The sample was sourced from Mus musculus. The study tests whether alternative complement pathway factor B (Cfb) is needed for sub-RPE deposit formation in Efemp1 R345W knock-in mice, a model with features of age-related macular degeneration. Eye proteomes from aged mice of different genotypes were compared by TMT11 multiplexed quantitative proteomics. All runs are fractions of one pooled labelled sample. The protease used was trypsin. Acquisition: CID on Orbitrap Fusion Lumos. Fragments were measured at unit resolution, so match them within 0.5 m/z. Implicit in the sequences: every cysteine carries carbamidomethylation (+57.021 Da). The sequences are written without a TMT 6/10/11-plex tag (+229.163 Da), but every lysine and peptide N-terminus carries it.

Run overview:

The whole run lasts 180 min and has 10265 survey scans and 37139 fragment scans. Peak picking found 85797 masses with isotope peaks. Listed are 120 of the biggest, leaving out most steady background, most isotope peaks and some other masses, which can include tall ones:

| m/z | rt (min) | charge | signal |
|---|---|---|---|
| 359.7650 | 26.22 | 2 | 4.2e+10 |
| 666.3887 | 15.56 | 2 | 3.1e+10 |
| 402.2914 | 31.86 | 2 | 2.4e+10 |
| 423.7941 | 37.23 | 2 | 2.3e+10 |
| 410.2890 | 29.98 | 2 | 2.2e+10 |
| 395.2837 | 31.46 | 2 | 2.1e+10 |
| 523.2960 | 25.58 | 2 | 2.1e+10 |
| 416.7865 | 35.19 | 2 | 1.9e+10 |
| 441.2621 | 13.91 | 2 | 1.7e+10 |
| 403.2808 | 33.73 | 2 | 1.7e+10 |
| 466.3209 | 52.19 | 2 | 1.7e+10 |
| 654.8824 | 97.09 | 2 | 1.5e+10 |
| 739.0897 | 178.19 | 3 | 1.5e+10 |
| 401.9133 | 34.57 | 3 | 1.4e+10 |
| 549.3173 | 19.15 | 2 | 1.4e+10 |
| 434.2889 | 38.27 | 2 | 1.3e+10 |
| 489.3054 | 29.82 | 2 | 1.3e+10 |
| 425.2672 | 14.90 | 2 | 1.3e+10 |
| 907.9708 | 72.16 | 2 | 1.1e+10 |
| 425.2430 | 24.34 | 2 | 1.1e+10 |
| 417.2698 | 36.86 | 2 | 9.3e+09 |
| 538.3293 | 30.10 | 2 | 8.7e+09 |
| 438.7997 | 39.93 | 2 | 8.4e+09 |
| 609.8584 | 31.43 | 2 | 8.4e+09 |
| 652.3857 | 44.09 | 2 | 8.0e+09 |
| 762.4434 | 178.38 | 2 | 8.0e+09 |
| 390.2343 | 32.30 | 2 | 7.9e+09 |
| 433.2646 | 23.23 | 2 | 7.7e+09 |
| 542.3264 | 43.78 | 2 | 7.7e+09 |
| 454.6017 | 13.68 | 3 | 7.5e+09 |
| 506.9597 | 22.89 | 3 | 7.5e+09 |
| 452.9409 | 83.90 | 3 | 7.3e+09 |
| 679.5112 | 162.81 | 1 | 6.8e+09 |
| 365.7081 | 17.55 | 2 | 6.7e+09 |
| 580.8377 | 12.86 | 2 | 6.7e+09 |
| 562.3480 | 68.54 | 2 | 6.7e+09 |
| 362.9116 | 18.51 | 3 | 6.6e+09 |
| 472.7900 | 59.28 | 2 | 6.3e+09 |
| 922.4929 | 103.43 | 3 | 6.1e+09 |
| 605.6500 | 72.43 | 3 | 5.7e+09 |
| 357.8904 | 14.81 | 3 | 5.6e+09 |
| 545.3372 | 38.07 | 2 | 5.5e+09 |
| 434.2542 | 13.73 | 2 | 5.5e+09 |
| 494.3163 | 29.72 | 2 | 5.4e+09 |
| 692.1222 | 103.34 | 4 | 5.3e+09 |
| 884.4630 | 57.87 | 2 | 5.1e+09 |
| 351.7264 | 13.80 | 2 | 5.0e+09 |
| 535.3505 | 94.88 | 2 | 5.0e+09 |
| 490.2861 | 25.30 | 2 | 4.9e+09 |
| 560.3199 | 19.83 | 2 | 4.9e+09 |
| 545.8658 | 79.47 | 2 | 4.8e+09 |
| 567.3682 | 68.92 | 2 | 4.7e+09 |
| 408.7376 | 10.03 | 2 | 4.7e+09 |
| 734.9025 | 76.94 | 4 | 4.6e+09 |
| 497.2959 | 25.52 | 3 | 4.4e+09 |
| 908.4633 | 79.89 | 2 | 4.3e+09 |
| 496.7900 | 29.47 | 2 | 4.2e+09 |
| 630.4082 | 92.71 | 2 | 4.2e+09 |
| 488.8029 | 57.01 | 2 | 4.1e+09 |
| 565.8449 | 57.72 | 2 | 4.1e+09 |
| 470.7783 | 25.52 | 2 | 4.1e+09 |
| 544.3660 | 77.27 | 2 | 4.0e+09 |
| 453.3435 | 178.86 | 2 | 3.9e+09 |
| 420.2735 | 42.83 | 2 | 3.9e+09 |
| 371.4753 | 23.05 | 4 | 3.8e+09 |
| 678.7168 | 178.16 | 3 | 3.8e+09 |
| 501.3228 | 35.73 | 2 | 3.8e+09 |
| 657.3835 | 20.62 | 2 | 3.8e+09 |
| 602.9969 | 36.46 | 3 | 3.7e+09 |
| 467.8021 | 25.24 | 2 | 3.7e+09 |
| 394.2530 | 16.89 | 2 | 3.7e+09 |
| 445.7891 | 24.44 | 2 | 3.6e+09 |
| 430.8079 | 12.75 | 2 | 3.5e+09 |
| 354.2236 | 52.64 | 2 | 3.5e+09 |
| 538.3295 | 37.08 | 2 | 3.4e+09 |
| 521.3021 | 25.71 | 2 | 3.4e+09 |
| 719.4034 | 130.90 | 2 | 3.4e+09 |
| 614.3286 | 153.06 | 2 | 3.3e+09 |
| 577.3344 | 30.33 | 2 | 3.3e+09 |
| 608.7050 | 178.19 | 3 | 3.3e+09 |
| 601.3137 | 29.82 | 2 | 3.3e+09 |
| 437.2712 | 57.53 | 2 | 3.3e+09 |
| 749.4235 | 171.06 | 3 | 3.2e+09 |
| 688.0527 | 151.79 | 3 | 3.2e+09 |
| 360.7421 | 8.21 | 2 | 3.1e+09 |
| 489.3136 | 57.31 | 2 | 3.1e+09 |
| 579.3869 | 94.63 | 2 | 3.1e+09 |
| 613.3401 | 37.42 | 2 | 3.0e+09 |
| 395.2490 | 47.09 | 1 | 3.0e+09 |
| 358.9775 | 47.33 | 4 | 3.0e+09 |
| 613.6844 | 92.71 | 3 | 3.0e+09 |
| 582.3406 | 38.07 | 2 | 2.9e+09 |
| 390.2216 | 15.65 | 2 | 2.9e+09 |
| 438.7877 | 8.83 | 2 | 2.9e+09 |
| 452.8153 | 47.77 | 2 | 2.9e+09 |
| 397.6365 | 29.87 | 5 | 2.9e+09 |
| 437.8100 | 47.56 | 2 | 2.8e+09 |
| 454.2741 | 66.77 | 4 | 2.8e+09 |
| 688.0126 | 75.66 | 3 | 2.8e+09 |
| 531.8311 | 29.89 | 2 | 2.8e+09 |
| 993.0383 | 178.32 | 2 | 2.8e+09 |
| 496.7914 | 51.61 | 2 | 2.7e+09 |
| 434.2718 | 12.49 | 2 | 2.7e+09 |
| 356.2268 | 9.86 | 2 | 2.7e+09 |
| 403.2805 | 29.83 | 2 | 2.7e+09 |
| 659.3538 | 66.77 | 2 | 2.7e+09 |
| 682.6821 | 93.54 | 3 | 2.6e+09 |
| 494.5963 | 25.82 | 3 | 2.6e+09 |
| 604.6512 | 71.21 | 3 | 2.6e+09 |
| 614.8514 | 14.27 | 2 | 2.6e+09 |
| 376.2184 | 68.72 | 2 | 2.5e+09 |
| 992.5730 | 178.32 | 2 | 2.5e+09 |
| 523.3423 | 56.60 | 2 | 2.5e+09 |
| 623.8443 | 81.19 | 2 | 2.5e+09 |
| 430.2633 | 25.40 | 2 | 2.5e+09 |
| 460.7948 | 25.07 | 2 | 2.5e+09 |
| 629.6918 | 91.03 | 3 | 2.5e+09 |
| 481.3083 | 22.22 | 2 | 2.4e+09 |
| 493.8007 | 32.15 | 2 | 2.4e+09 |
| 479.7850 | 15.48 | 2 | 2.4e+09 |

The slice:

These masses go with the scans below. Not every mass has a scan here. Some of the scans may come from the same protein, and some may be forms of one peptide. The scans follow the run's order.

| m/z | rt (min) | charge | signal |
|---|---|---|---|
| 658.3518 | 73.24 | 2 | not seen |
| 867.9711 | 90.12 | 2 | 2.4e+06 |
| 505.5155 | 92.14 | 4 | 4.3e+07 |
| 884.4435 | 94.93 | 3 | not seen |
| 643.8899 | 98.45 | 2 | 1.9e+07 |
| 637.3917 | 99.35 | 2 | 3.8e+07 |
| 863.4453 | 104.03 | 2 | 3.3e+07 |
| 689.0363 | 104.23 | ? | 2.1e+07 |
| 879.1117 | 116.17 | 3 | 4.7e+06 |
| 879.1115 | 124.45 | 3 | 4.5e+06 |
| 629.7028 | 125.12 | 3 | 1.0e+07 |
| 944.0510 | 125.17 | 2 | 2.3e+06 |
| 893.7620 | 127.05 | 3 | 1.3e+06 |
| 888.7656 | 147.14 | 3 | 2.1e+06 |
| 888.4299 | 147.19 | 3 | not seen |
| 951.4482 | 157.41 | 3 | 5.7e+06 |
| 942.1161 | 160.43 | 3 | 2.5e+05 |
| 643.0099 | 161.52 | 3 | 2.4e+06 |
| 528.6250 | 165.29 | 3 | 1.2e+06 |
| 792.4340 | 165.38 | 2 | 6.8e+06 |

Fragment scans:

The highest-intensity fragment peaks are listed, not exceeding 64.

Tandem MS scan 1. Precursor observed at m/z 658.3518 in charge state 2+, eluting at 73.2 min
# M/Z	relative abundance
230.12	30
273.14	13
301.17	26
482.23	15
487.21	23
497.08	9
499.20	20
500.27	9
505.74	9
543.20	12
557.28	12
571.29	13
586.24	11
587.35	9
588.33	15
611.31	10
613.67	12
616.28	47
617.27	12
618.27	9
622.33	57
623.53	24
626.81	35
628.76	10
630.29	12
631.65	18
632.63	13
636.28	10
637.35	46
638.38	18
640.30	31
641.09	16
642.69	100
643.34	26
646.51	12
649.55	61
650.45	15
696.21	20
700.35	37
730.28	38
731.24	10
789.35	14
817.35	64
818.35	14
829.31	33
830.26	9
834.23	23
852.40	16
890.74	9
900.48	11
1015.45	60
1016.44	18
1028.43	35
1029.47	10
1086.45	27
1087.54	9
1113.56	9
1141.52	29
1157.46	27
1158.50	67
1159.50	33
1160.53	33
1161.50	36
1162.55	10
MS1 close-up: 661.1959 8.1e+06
Explained peaks: 499.20 y(4), 586.24 y(5), 700.35 y(6), 829.31 y(7), 1015.45 y(8), 301.17 b(1), 487.21 b(2), 616.28 b(3), 730.28 b(4), 817.35 b(5), 1028.43 b(7), 1141.52 b(8), 482.23 y(4)-NH3, 273.14 a(1), 588.33 a(3), 789.35 a(5), 1113.56 a(8), 649.55 prec-H2O++, 500.27 y(4) M+1, 617.27 b(3) M+1, 731.24 b(4) M+1, 818.35 b(5) M+1, 830.26 y(7) M+1, 1016.44 y(8) M+1, 1029.47 b(7) M+1
First choice: AWENSPNLR (0.99)
Source protein: Protein PRRC2C (Prrc2c, Q3TLH4)

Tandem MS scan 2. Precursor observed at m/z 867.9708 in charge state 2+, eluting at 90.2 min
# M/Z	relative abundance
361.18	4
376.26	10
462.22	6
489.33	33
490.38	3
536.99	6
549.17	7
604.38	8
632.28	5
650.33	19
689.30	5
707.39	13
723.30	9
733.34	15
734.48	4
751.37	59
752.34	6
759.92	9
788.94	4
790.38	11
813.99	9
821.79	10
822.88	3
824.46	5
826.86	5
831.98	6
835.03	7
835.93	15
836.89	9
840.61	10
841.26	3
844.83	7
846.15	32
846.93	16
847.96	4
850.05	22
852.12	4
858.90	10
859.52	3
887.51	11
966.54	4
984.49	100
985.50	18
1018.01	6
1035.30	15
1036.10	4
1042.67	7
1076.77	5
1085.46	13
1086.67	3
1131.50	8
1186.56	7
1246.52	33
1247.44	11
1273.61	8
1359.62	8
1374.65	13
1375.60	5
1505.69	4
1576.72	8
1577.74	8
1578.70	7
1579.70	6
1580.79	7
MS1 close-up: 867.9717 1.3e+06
Explained peaks: 376.26 y(1), 489.33 y(2), 604.38 y(3), 790.38 y(5), 887.51 y(6), 984.49 y(7), 1085.46 y(8), 1186.56 y(9), 1273.61 y(10), 1374.65 y(11), 361.18 b(1), 462.22 b(2), 549.17 b(3), 650.33 b(4), 751.37 b(5), 1131.50 b(9), 1246.52 b(10), 1359.62 b(11), 966.54 y(7)-H2O, 632.28 b(4)-H2O, 723.30 a(5), 733.34 y(4) or b(5)-H2O, 858.90 prec-H2O++, 490.38 y(2) M+1, 752.34 b(5) M+1, 985.50 y(7) M+1, 1247.44 b(10) M+1, 1375.60 y(11) M+1
First choice: MTSTTPPGEDIK (0.99)
Source protein: Dedicator of cytokinesis protein 5 (Dock5, B2RY04)

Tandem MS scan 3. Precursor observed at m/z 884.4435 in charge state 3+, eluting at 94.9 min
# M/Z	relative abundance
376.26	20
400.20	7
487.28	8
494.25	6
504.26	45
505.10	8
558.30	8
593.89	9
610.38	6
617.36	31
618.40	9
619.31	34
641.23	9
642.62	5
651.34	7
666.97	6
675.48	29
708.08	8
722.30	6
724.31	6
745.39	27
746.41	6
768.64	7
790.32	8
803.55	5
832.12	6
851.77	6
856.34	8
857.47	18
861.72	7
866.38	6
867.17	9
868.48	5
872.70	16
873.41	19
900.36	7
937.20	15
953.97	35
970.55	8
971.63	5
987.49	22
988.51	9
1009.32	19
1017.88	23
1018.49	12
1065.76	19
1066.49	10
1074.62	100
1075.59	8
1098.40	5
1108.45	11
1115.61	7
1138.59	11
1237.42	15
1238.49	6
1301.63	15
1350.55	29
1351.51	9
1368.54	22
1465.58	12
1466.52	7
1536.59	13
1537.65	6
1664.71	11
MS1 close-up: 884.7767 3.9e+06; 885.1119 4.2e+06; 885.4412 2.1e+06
Explained peaks: 376.26 y(1), 504.26 y(2), 617.36 y(3), 745.39 y(4), 873.41 y(5), 987.49 y(6), 494.25 y(6)++, 1115.61 y(7), 558.30 y(7)++, 593.89 y(8)++, 1301.63 y(9), 651.34 y(9)++, 708.08 y(10)++, 790.32 b(5), 1108.45 b(8), 1237.42 b(9), 619.31 b(9)++, 1350.55 b(10), 1465.58 b(11), 1536.59 b(12), 768.64 b(12)++, 1664.71 b(13), 953.97 b(15)++, 1017.88 b(16)++, 1074.62 b(17)++, 1138.59 b(18)++, 487.28 y(2)-NH3, 970.55 y(6)-NH3, 610.38 b(9)-H2O++, 666.97 b(10)-H2O++, 724.31 b(11)-H2O++, 505.10 y(2) M+1, 618.40 y(3) M+1, 746.41 y(4) M+1, 971.63 y(6)-NH3 M+1, 988.51 y(6) M+1, 1238.49 b(9) M+1, 1351.51 b(10) M+1, 1466.52 b(11) M+1, 1537.65 b(12) M+1
First choice: NM(ox)ALDM(ox)GNEIDAQNQQIQK (0.99)
Source protein: Synaptosomal-associated protein 23 (Snap23, O09044)

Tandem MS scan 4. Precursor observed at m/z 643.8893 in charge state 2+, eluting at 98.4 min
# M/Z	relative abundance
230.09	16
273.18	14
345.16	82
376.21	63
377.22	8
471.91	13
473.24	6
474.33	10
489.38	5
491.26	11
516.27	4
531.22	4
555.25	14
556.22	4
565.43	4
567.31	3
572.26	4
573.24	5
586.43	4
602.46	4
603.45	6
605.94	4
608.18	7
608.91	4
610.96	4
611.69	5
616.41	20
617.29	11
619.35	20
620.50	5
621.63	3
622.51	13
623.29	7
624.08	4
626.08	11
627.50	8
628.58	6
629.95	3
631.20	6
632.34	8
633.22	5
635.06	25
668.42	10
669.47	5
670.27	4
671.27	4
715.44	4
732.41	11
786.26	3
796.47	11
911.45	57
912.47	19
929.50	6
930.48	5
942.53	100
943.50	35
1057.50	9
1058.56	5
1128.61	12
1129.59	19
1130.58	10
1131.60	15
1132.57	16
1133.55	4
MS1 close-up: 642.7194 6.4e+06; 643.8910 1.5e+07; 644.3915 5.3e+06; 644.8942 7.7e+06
Explained peaks: 376.21 y(1), 491.26 y(2), 619.35 y(3), 732.41 y(4), 942.53 y(6), 471.91 y(6)++, 345.16 b(1), 555.25 b(3), 668.42 b(4), 796.47 b(5), 911.45 b(6), 473.24 y(2)-H2O, 474.33 y(2)-NH3, 715.44 y(4)-NH3, 635.06 prec-H2O++, 377.22 y(1) M+1, 556.22 b(3) M+1, 620.50 y(3) M+1, 669.47 b(4) M+1, 912.47 b(6) M+1, 943.50 y(6) M+1
First choice: DPLLQDK (0.98)
Source protein: Transmembrane glycoprotein NMB (Gpnmb, Q99P91)

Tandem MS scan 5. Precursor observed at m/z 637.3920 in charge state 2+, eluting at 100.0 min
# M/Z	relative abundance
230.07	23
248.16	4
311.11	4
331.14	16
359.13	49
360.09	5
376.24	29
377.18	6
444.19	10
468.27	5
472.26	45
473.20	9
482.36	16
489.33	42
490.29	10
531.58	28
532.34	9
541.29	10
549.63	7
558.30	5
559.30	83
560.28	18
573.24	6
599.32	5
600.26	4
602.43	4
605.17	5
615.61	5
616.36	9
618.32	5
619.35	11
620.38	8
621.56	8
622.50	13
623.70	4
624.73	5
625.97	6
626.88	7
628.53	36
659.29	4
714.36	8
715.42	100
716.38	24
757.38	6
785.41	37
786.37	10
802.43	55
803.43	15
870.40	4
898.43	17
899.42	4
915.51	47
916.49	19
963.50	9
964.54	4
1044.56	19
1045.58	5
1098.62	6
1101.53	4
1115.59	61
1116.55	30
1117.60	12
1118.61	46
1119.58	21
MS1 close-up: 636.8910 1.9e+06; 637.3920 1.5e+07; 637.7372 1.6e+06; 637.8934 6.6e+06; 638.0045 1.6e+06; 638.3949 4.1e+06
Explained peaks: 376.24 y(1), 489.33 y(2), 618.32 y(3), 715.42 y(4), 802.43 y(5), 915.51 y(6), 359.13 b(1), 472.26 b(2), 559.30 b(3), 785.41 b(5), 898.43 b(6), 541.29 b(3)-H2O, 331.14 a(1), 444.19 a(2), 757.38 a(5), 870.40 a(6), 628.53 prec-H2O++, 360.09 b(1) M+1, 377.18 y(1) M+1, 473.20 b(2) M+1, 490.29 y(2) M+1, 560.28 b(3) M+1, 716.38 y(4) M+1, 786.37 b(5) M+1, 803.43 y(5) M+1, 899.42 b(6) M+1, 916.49 y(6) M+1
First choice: ELSPELK (0.98)
Source protein: Neutrophil gelatinase-associated lipocalin (Lcn2, P11672)

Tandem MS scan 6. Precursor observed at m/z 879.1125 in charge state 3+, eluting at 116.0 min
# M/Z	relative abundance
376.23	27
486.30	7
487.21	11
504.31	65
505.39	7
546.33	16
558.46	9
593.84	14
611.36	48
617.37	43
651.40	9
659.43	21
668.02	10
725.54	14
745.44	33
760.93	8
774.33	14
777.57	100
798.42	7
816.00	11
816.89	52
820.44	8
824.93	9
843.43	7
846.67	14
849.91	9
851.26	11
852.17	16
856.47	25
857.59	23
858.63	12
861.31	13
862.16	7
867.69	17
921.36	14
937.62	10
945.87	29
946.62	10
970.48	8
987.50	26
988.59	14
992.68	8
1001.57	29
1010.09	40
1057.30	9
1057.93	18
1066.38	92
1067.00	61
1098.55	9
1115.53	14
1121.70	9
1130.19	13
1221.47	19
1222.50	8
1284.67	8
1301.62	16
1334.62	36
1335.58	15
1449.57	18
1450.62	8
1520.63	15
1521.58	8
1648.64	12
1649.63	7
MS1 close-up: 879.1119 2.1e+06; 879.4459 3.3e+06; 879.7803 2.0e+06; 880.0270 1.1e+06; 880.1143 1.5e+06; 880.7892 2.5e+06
Relative to scan 3, this peptide measures about 15.99 Da lighter. Recurring here: scan 3's y(3), y(4), y(6), y(7), y(7)++, y(8)++, y(9) and y(9)++. Shifted by that mass, divided by the ion's charge: that scan's b(5) to 774.33, b(9) to 1221.47, b(9)++ to 611.36, b(10) to 1334.62, b(11) to 1449.57.
Explained peaks: 376.23 y(1), 504.31 y(2), 617.37 y(3), 745.44 y(4), 987.50 y(6), 1115.53 y(7), 558.46 y(7)++, 593.84 y(8)++, 1301.62 y(9), 651.40 y(9)++, 546.33 b(3), 774.33 b(5), 921.36 b(6), 1221.47 b(9), 611.36 b(9)++, 1334.62 b(10), 668.02 b(10)++, 1449.57 b(11), 725.54 b(11)++, 1520.63 b(12), 760.93 b(12)++, 1648.64 b(13), 824.93 b(13)++, 945.87 b(15)++, 1010.09 b(16)++, 1066.38 b(17)++, 486.30 y(2)-H2O, 487.21 y(2)-NH3, 856.47 y(5)-NH3, 970.48 y(6)-NH3, 1098.55 y(7)-NH3, 1284.67 y(9)-NH3, 820.44 y(12)-H2O++, 816.00 b(13)-H2O++, 1121.70 b(18)-H2O++, 505.39 y(2) M+1, 988.59 y(6) M+1, 1222.50 b(9) M+1, 1335.58 b(10) M+1, 1450.62 b(11) M+1, 1521.58 b(12) M+1, 1649.63 b(13) M+1
First choice: NMALDM(ox)GNEIDAQNQQIQK (0.99)
Source protein: Synaptosomal-associated protein 23 (Snap23, O09044)

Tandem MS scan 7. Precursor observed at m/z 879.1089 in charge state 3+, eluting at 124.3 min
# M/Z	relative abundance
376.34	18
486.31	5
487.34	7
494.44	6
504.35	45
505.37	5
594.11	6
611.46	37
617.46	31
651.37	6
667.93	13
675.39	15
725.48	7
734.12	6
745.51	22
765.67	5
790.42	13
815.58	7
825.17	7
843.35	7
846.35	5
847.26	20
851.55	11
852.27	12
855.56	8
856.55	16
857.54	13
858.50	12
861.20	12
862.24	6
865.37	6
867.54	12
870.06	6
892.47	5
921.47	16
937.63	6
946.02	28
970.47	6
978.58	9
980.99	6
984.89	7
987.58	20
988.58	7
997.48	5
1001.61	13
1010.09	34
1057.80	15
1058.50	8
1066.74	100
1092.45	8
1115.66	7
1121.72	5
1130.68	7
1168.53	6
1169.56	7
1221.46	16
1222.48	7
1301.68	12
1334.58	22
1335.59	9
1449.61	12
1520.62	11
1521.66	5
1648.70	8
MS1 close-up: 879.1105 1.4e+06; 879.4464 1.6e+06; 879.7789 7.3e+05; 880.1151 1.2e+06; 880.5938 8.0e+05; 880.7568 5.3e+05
Same precursor as scan 6, but 8 min later. A modification may sit on another residue here, which would move the fragments between the two sites. Shared peaks include scan 6's y(1), y(2), y(3), y(4), y(6), y(7), y(9) and y(9)++.
Explained peaks: 376.34 y(1), 504.35 y(2), 617.46 y(3), 745.51 y(4), 987.58 y(6), 494.44 y(6)++, 1115.66 y(7), 1301.68 y(9), 651.37 y(9)++, 980.99 y(15)++, 675.39 b(4), 790.42 b(5), 921.47 b(6), 978.58 b(7), 1092.45 b(8), 1221.46 b(9), 611.46 b(9)++, 1334.58 b(10), 667.93 b(10)++, 1449.61 b(11), 725.48 b(11)++, 1520.62 b(12), 1648.70 b(13), 825.17 b(13)++, 946.02 b(15)++, 1010.09 b(16)++, 1066.74 b(17)++, 1130.68 b(18)++, 486.31 y(2)-H2O, 487.34 y(2)-NH3, 855.56 y(5)-H2O, 856.55 y(5)-NH3, 1057.80 b(17)-H2O++, 1121.72 b(18)-H2O++, 505.37 y(2) M+1, 988.58 y(6) M+1, 1222.48 b(9) M+1, 1335.59 b(10) M+1, 1521.66 b(12) M+1
First choice: NM(ox)ALDMGNEIDAQNQQIQK (0.99)
Source protein: Synaptosomal-associated protein 23 (Snap23, O09044)

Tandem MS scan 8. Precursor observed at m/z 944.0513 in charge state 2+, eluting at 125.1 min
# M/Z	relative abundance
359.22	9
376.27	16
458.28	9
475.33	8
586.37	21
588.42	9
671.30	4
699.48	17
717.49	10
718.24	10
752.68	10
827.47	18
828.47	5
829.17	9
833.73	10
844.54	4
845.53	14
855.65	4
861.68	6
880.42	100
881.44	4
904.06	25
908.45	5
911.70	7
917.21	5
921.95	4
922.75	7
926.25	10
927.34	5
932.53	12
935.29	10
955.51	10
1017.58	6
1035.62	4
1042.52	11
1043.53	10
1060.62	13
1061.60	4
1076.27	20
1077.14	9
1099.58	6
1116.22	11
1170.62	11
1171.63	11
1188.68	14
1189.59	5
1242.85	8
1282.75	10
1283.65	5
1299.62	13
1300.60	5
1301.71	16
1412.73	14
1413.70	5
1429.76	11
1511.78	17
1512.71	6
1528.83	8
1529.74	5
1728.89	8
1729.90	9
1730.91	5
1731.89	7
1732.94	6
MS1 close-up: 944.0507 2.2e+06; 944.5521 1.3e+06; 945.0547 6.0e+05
Explained peaks: 376.27 y(1), 475.33 y(2), 588.42 y(3), 717.49 y(4), 845.53 y(6), 932.53 y(7), 1060.62 y(8), 1188.68 y(9), 1301.71 y(10), 1429.76 y(11), 1528.83 y(12), 359.22 b(1), 458.28 b(2), 586.37 b(3), 827.47 b(5), 955.51 b(6), 1042.52 b(7), 1099.58 b(8), 1170.62 b(9), 1299.62 b(10), 1412.73 b(11), 1511.78 b(12), 1171.63 y(9)-NH3, 671.30 a(4), 699.48 b(4) or y(4)-H2O, 935.29 prec-H2O++, 1061.60 y(8) M+1, 1189.59 y(9) M+1, 1300.60 b(10) M+1, 1413.70 b(11) M+1, 1512.71 b(12) M+1, 1529.74 y(12) M+1
First choice: EVQLQQSGAELVK (0.99)
Source protein: Igh protein (Igh, Q58E61)

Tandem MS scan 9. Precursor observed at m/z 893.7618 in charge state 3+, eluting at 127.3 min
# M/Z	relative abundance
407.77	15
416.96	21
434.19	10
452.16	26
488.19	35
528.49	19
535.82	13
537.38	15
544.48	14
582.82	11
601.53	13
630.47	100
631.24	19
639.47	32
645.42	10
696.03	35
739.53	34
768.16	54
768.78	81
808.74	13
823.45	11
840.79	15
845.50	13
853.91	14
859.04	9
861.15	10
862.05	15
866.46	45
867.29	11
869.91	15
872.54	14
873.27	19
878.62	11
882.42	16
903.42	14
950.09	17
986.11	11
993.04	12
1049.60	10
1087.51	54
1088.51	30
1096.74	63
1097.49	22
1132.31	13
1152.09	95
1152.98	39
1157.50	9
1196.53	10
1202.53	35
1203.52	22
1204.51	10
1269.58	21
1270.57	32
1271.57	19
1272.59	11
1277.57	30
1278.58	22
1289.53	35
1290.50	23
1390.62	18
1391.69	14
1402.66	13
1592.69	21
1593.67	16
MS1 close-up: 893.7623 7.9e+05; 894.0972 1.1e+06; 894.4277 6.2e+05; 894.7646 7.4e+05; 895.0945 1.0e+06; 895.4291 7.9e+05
Explained peaks: 488.19 y(4), 1087.51 y(9), 544.48 y(9)++, 1202.53 y(10), 1289.53 y(11), 645.42 y(11)++, 1402.66 y(12), 808.74 y(14)++, 903.42 b(7), 582.82 b(9)++, 1277.57 b(10), 639.47 b(10)++, 1390.62 b(11), 696.03 b(11)++, 739.53 b(12)++, 1592.69 b(13), 845.50 b(14)++, 1096.74 b(18)++, 1132.31 b(19)++, 1196.53 b(20)++, 1088.51 y(9) M+1, 1203.52 y(10) M+1, 1278.58 b(10) M+1, 1290.50 y(11) M+1, 1391.69 b(11) M+1, 1593.67 b(13) M+1
First choice: GATPM(ox)EACTIISDPTCQIAQNR (0.90)
Source protein: Transmembrane glycoprotein NMB (Gpnmb, Q99P91)

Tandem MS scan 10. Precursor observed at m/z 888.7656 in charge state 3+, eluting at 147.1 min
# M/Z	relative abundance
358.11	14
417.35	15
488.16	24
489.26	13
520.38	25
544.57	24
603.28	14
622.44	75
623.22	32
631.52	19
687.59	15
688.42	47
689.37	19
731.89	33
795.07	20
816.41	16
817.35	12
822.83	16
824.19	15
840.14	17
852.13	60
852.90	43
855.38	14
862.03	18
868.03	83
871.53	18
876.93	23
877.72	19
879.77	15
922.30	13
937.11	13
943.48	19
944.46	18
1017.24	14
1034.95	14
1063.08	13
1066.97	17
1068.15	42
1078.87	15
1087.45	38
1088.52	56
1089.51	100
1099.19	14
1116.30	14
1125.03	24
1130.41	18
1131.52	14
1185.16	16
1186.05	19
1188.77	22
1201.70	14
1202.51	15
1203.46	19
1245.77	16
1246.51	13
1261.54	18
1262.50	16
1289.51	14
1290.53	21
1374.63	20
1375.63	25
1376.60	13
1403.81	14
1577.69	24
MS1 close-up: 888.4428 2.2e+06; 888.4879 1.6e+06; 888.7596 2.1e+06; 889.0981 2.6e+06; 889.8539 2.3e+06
Explained peaks: 417.35 y(3), 488.16 y(4), 1087.45 y(9), 1202.51 y(10), 1289.51 y(11), 358.11 b(2), 816.41 b(6), 1261.54 b(10), 1374.63 b(11), 1088.52 b(18)++, 1130.41 b(9)-H2O, 1131.52 b(9)-H2O M+1, 1262.50 b(10) M+1
First choice: GATPMEACTIISDPTCQIAQNR at M+1 (0.90)
Source protein: Transmembrane glycoprotein NMB (Gpnmb, Q99P91)

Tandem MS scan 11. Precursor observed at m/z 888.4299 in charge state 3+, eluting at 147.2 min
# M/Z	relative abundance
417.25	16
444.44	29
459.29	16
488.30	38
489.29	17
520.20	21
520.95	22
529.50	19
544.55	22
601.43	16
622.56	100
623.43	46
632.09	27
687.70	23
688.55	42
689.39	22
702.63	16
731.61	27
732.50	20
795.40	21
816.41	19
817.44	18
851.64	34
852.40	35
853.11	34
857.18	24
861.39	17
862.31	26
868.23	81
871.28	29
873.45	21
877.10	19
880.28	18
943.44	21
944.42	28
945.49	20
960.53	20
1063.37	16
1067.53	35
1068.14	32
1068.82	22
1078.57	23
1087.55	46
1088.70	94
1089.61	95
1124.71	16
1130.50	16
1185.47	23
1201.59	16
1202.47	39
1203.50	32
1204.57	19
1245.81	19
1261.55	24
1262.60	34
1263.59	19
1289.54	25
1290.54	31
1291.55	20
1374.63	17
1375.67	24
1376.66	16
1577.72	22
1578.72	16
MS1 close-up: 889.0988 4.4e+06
Relative to scan 9, this peptide measures about 16.00 Da lighter. Recurring here: scan 9's y(4), y(9), y(10) and y(11). Moved by the same mass, divided by the ion's charge: that scan's b(10) to 1261.55, b(11) to 1374.63, b(11)++ to 687.70, b(12)++ to 731.61, b(18)++ to 1088.70.
Explained peaks: 417.25 y(3), 488.30 y(4), 601.43 y(5), 1087.55 y(9), 1202.47 y(10), 1289.54 y(11), 459.29 b(3), 816.41 b(6), 1261.55 b(10), 1374.63 b(11), 687.70 b(11)++, 731.61 b(12)++, 1088.70 b(18)++, 871.28 y(7)-H2O, 1185.47 y(10)-NH3, 1130.50 b(9)-H2O, 1203.50 y(10) M+1
First choice: GATPMEACTIISDPTCQIAQNR (0.90)
Source protein: Transmembrane glycoprotein NMB (Gpnmb, Q99P91)

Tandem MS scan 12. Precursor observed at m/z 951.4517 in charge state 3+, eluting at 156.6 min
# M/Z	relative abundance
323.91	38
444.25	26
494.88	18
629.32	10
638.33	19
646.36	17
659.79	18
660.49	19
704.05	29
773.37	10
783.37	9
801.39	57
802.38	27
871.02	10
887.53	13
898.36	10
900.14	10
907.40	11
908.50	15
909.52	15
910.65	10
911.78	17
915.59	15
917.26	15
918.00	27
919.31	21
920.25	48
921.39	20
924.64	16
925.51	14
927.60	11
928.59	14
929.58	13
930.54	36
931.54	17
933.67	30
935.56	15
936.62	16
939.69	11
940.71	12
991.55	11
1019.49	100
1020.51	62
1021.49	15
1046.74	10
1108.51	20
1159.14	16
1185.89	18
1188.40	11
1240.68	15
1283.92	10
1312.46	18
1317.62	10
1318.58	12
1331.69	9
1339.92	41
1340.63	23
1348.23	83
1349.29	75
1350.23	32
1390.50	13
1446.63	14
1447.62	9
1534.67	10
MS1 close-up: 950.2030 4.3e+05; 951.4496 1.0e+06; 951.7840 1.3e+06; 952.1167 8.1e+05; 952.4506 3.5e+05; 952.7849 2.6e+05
Explained peaks: 444.25 y(3), 646.36 y(5), 323.91 y(5)++, 494.88 y(8)++, 704.05 y(11)++, 1283.92 y(21)++, 638.33 b(4), 801.39 b(5), 1019.49 b(7), 1317.62 b(10), 1446.63 b(11), 1046.74 b(16)++, 1339.92 b(21)++, 629.32 y(5)-NH3, 1318.58 y(10)-NH3, 783.37 b(5)-H2O, 930.54 b(6)-H2O, 991.55 a(7), 802.38 b(5) M+1, 931.54 b(6)-H2O M+1, 1020.51 b(7) M+1, 1447.62 b(11) M+1
First choice: GSYTYFAPSNEAW(diox)ENLDSDIRR (0.35)
Source protein: Periostin (Postn, Q62009), if the peptide is right

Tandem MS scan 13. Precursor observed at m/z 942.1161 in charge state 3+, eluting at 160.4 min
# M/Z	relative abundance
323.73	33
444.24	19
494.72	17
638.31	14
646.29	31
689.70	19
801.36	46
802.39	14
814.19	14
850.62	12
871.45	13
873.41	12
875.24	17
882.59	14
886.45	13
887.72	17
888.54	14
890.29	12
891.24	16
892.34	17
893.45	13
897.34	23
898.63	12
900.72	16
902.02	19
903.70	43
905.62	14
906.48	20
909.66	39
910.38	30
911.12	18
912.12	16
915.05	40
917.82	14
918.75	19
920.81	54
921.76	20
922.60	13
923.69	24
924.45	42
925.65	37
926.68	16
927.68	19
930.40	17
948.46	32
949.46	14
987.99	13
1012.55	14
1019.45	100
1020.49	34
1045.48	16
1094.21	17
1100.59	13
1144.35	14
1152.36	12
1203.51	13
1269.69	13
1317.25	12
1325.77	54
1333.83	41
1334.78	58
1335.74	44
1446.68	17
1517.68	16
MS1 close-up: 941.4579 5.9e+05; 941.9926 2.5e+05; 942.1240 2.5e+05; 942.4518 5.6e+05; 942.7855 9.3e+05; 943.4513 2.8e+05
Explained peaks: 444.24 y(3), 646.29 y(5), 323.73 y(5)++, 494.72 y(8)++, 689.70 y(11)++, 903.70 y(15)++, 1012.55 y(17)++, 1094.21 y(18)++, 1144.35 y(19)++, 1269.69 y(21)++, 638.31 b(4), 801.36 b(5), 948.46 b(6), 1019.45 b(7), 1203.51 b(9), 1446.68 b(11), 1517.68 b(12), 918.75 b(14)++, 1325.77 b(21)++, 802.39 b(5) M+1, 949.46 b(6) M+1, 1020.49 b(7) M+1
First choice: GSYTYFAPSNEAW(kyn)ENLDSDIRR (0.90)
Source protein: Periostin (Postn, Q62009)

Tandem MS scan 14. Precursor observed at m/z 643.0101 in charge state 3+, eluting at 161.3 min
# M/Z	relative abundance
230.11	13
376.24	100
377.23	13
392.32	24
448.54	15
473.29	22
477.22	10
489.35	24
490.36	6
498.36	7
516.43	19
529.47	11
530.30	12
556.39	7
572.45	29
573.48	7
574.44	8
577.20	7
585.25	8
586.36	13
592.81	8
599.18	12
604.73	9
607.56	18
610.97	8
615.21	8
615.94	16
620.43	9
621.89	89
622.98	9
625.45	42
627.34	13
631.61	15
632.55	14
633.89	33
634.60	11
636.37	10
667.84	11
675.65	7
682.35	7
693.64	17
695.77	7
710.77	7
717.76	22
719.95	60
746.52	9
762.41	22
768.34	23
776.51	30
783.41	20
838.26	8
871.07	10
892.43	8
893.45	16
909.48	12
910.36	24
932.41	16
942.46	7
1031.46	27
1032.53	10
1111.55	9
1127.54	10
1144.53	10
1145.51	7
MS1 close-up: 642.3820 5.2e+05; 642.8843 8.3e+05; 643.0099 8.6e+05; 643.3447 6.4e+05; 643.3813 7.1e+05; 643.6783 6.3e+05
Explained peaks: 376.24 y(1), 489.35 y(2), 636.37 y(3), 783.41 y(4), 392.32 y(4)++, 498.36 y(6)++, 932.41 b(6), 1031.46 b(7), 516.43 b(7)++, 1144.53 b(8), 719.95 b(10)++, 776.51 b(11)++, 710.77 b(10)-H2O++, 377.23 y(1) M+1, 490.36 y(2) M+1, 1032.53 b(7) M+1, 1145.51 b(8) M+1
First choice: IEEDSEVLM(ox)M(ox)IK (0.99)
Source protein: Protein CutA (Cuta, Q9CQ89)

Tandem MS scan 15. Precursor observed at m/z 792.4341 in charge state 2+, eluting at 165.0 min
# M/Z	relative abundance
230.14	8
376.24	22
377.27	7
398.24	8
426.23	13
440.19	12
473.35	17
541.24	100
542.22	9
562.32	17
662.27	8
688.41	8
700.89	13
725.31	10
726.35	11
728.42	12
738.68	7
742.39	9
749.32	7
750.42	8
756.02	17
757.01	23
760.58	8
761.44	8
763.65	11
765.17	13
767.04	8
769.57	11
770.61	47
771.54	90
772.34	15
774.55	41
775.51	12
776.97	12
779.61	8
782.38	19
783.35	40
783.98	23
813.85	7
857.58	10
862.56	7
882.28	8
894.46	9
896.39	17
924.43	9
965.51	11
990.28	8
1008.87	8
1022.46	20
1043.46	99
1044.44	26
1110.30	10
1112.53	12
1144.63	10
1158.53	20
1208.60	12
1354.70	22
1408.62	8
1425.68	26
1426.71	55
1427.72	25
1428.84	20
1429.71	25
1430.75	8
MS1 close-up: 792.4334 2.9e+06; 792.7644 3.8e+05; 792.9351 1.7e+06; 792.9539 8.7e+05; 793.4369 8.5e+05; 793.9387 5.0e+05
Explained peaks: 376.24 y(1), 562.32 y(2), 725.31 y(3), 782.38 y(4), 896.39 y(5), 1043.46 y(6), 1158.53 y(7), 426.23 b(2), 541.24 b(3), 688.41 b(4), 1022.46 b(7), 1208.60 b(8), 398.24 a(2), 783.35 prec-H2O++, 377.27 y(1) M+1, 542.22 b(3) M+1, 1044.44 y(6) M+1
First choice: PVDFNGYWK (0.99)
Source protein: Retinol-binding protein 1 (Rbp1, Q00915)

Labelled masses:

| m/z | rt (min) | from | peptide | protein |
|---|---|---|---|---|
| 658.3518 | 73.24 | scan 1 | AWENSPNLR | Prrc2c |
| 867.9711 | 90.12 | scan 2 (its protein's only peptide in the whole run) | MTSTTPPGEDIK | Dock5 (rests on one peptide) |
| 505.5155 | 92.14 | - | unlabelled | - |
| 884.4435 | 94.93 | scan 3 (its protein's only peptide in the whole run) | NM(ox)ALDM(ox)GNEIDAQNQQIQK | Snap23 (rests on one peptide) |
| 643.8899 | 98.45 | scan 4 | DPLLQDK | Gpnmb |
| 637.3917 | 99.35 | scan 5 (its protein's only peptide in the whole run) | ELSPELK | Lcn2 (rests on one peptide) |
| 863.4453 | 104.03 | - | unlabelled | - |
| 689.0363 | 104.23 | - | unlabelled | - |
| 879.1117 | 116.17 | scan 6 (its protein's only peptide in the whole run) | NMALDM(ox)GNEIDAQNQQIQK | Snap23 (rests on one peptide) |
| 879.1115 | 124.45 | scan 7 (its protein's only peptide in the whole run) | NM(ox)ALDMGNEIDAQNQQIQK | Snap23 (rests on one peptide) |
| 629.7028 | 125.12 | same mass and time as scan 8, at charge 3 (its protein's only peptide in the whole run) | EVQLQQSGAELVK | Igh (rests on one peptide) |
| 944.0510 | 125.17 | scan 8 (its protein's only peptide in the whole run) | EVQLQQSGAELVK | Igh (rests on one peptide) |
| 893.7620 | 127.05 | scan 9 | GATPM(ox)EACTIISDPTCQIAQNR | Gpnmb |
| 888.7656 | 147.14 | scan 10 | GATPMEACTIISDPTCQIAQNR at M+1 | Gpnmb |
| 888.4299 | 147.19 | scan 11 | GATPMEACTIISDPTCQIAQNR | Gpnmb |
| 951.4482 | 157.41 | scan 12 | GSYTYFAPSNEAW(diox)ENLDSDIRR (only a guess) | Postn, if the peptide is right |
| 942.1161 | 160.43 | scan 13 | GSYTYFAPSNEAW(kyn)ENLDSDIRR | Postn |
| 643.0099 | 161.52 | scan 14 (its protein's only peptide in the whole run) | IEEDSEVLM(ox)M(ox)IK | Cuta (rests on one peptide) |
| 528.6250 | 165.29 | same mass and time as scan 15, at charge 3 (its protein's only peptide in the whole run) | PVDFNGYWK | Rbp1 (rests on one peptide) |
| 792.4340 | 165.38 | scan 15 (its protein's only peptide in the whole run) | PVDFNGYWK | Rbp1 (rests on one peptide) |

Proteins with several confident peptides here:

- Scans 4, 9, 10 and 11: 2 peptides of Transmembrane glycoprotein NMB (Gpnmb, Q99P91). These scans cover residues 422-443 and 564-570 of its 574 residues.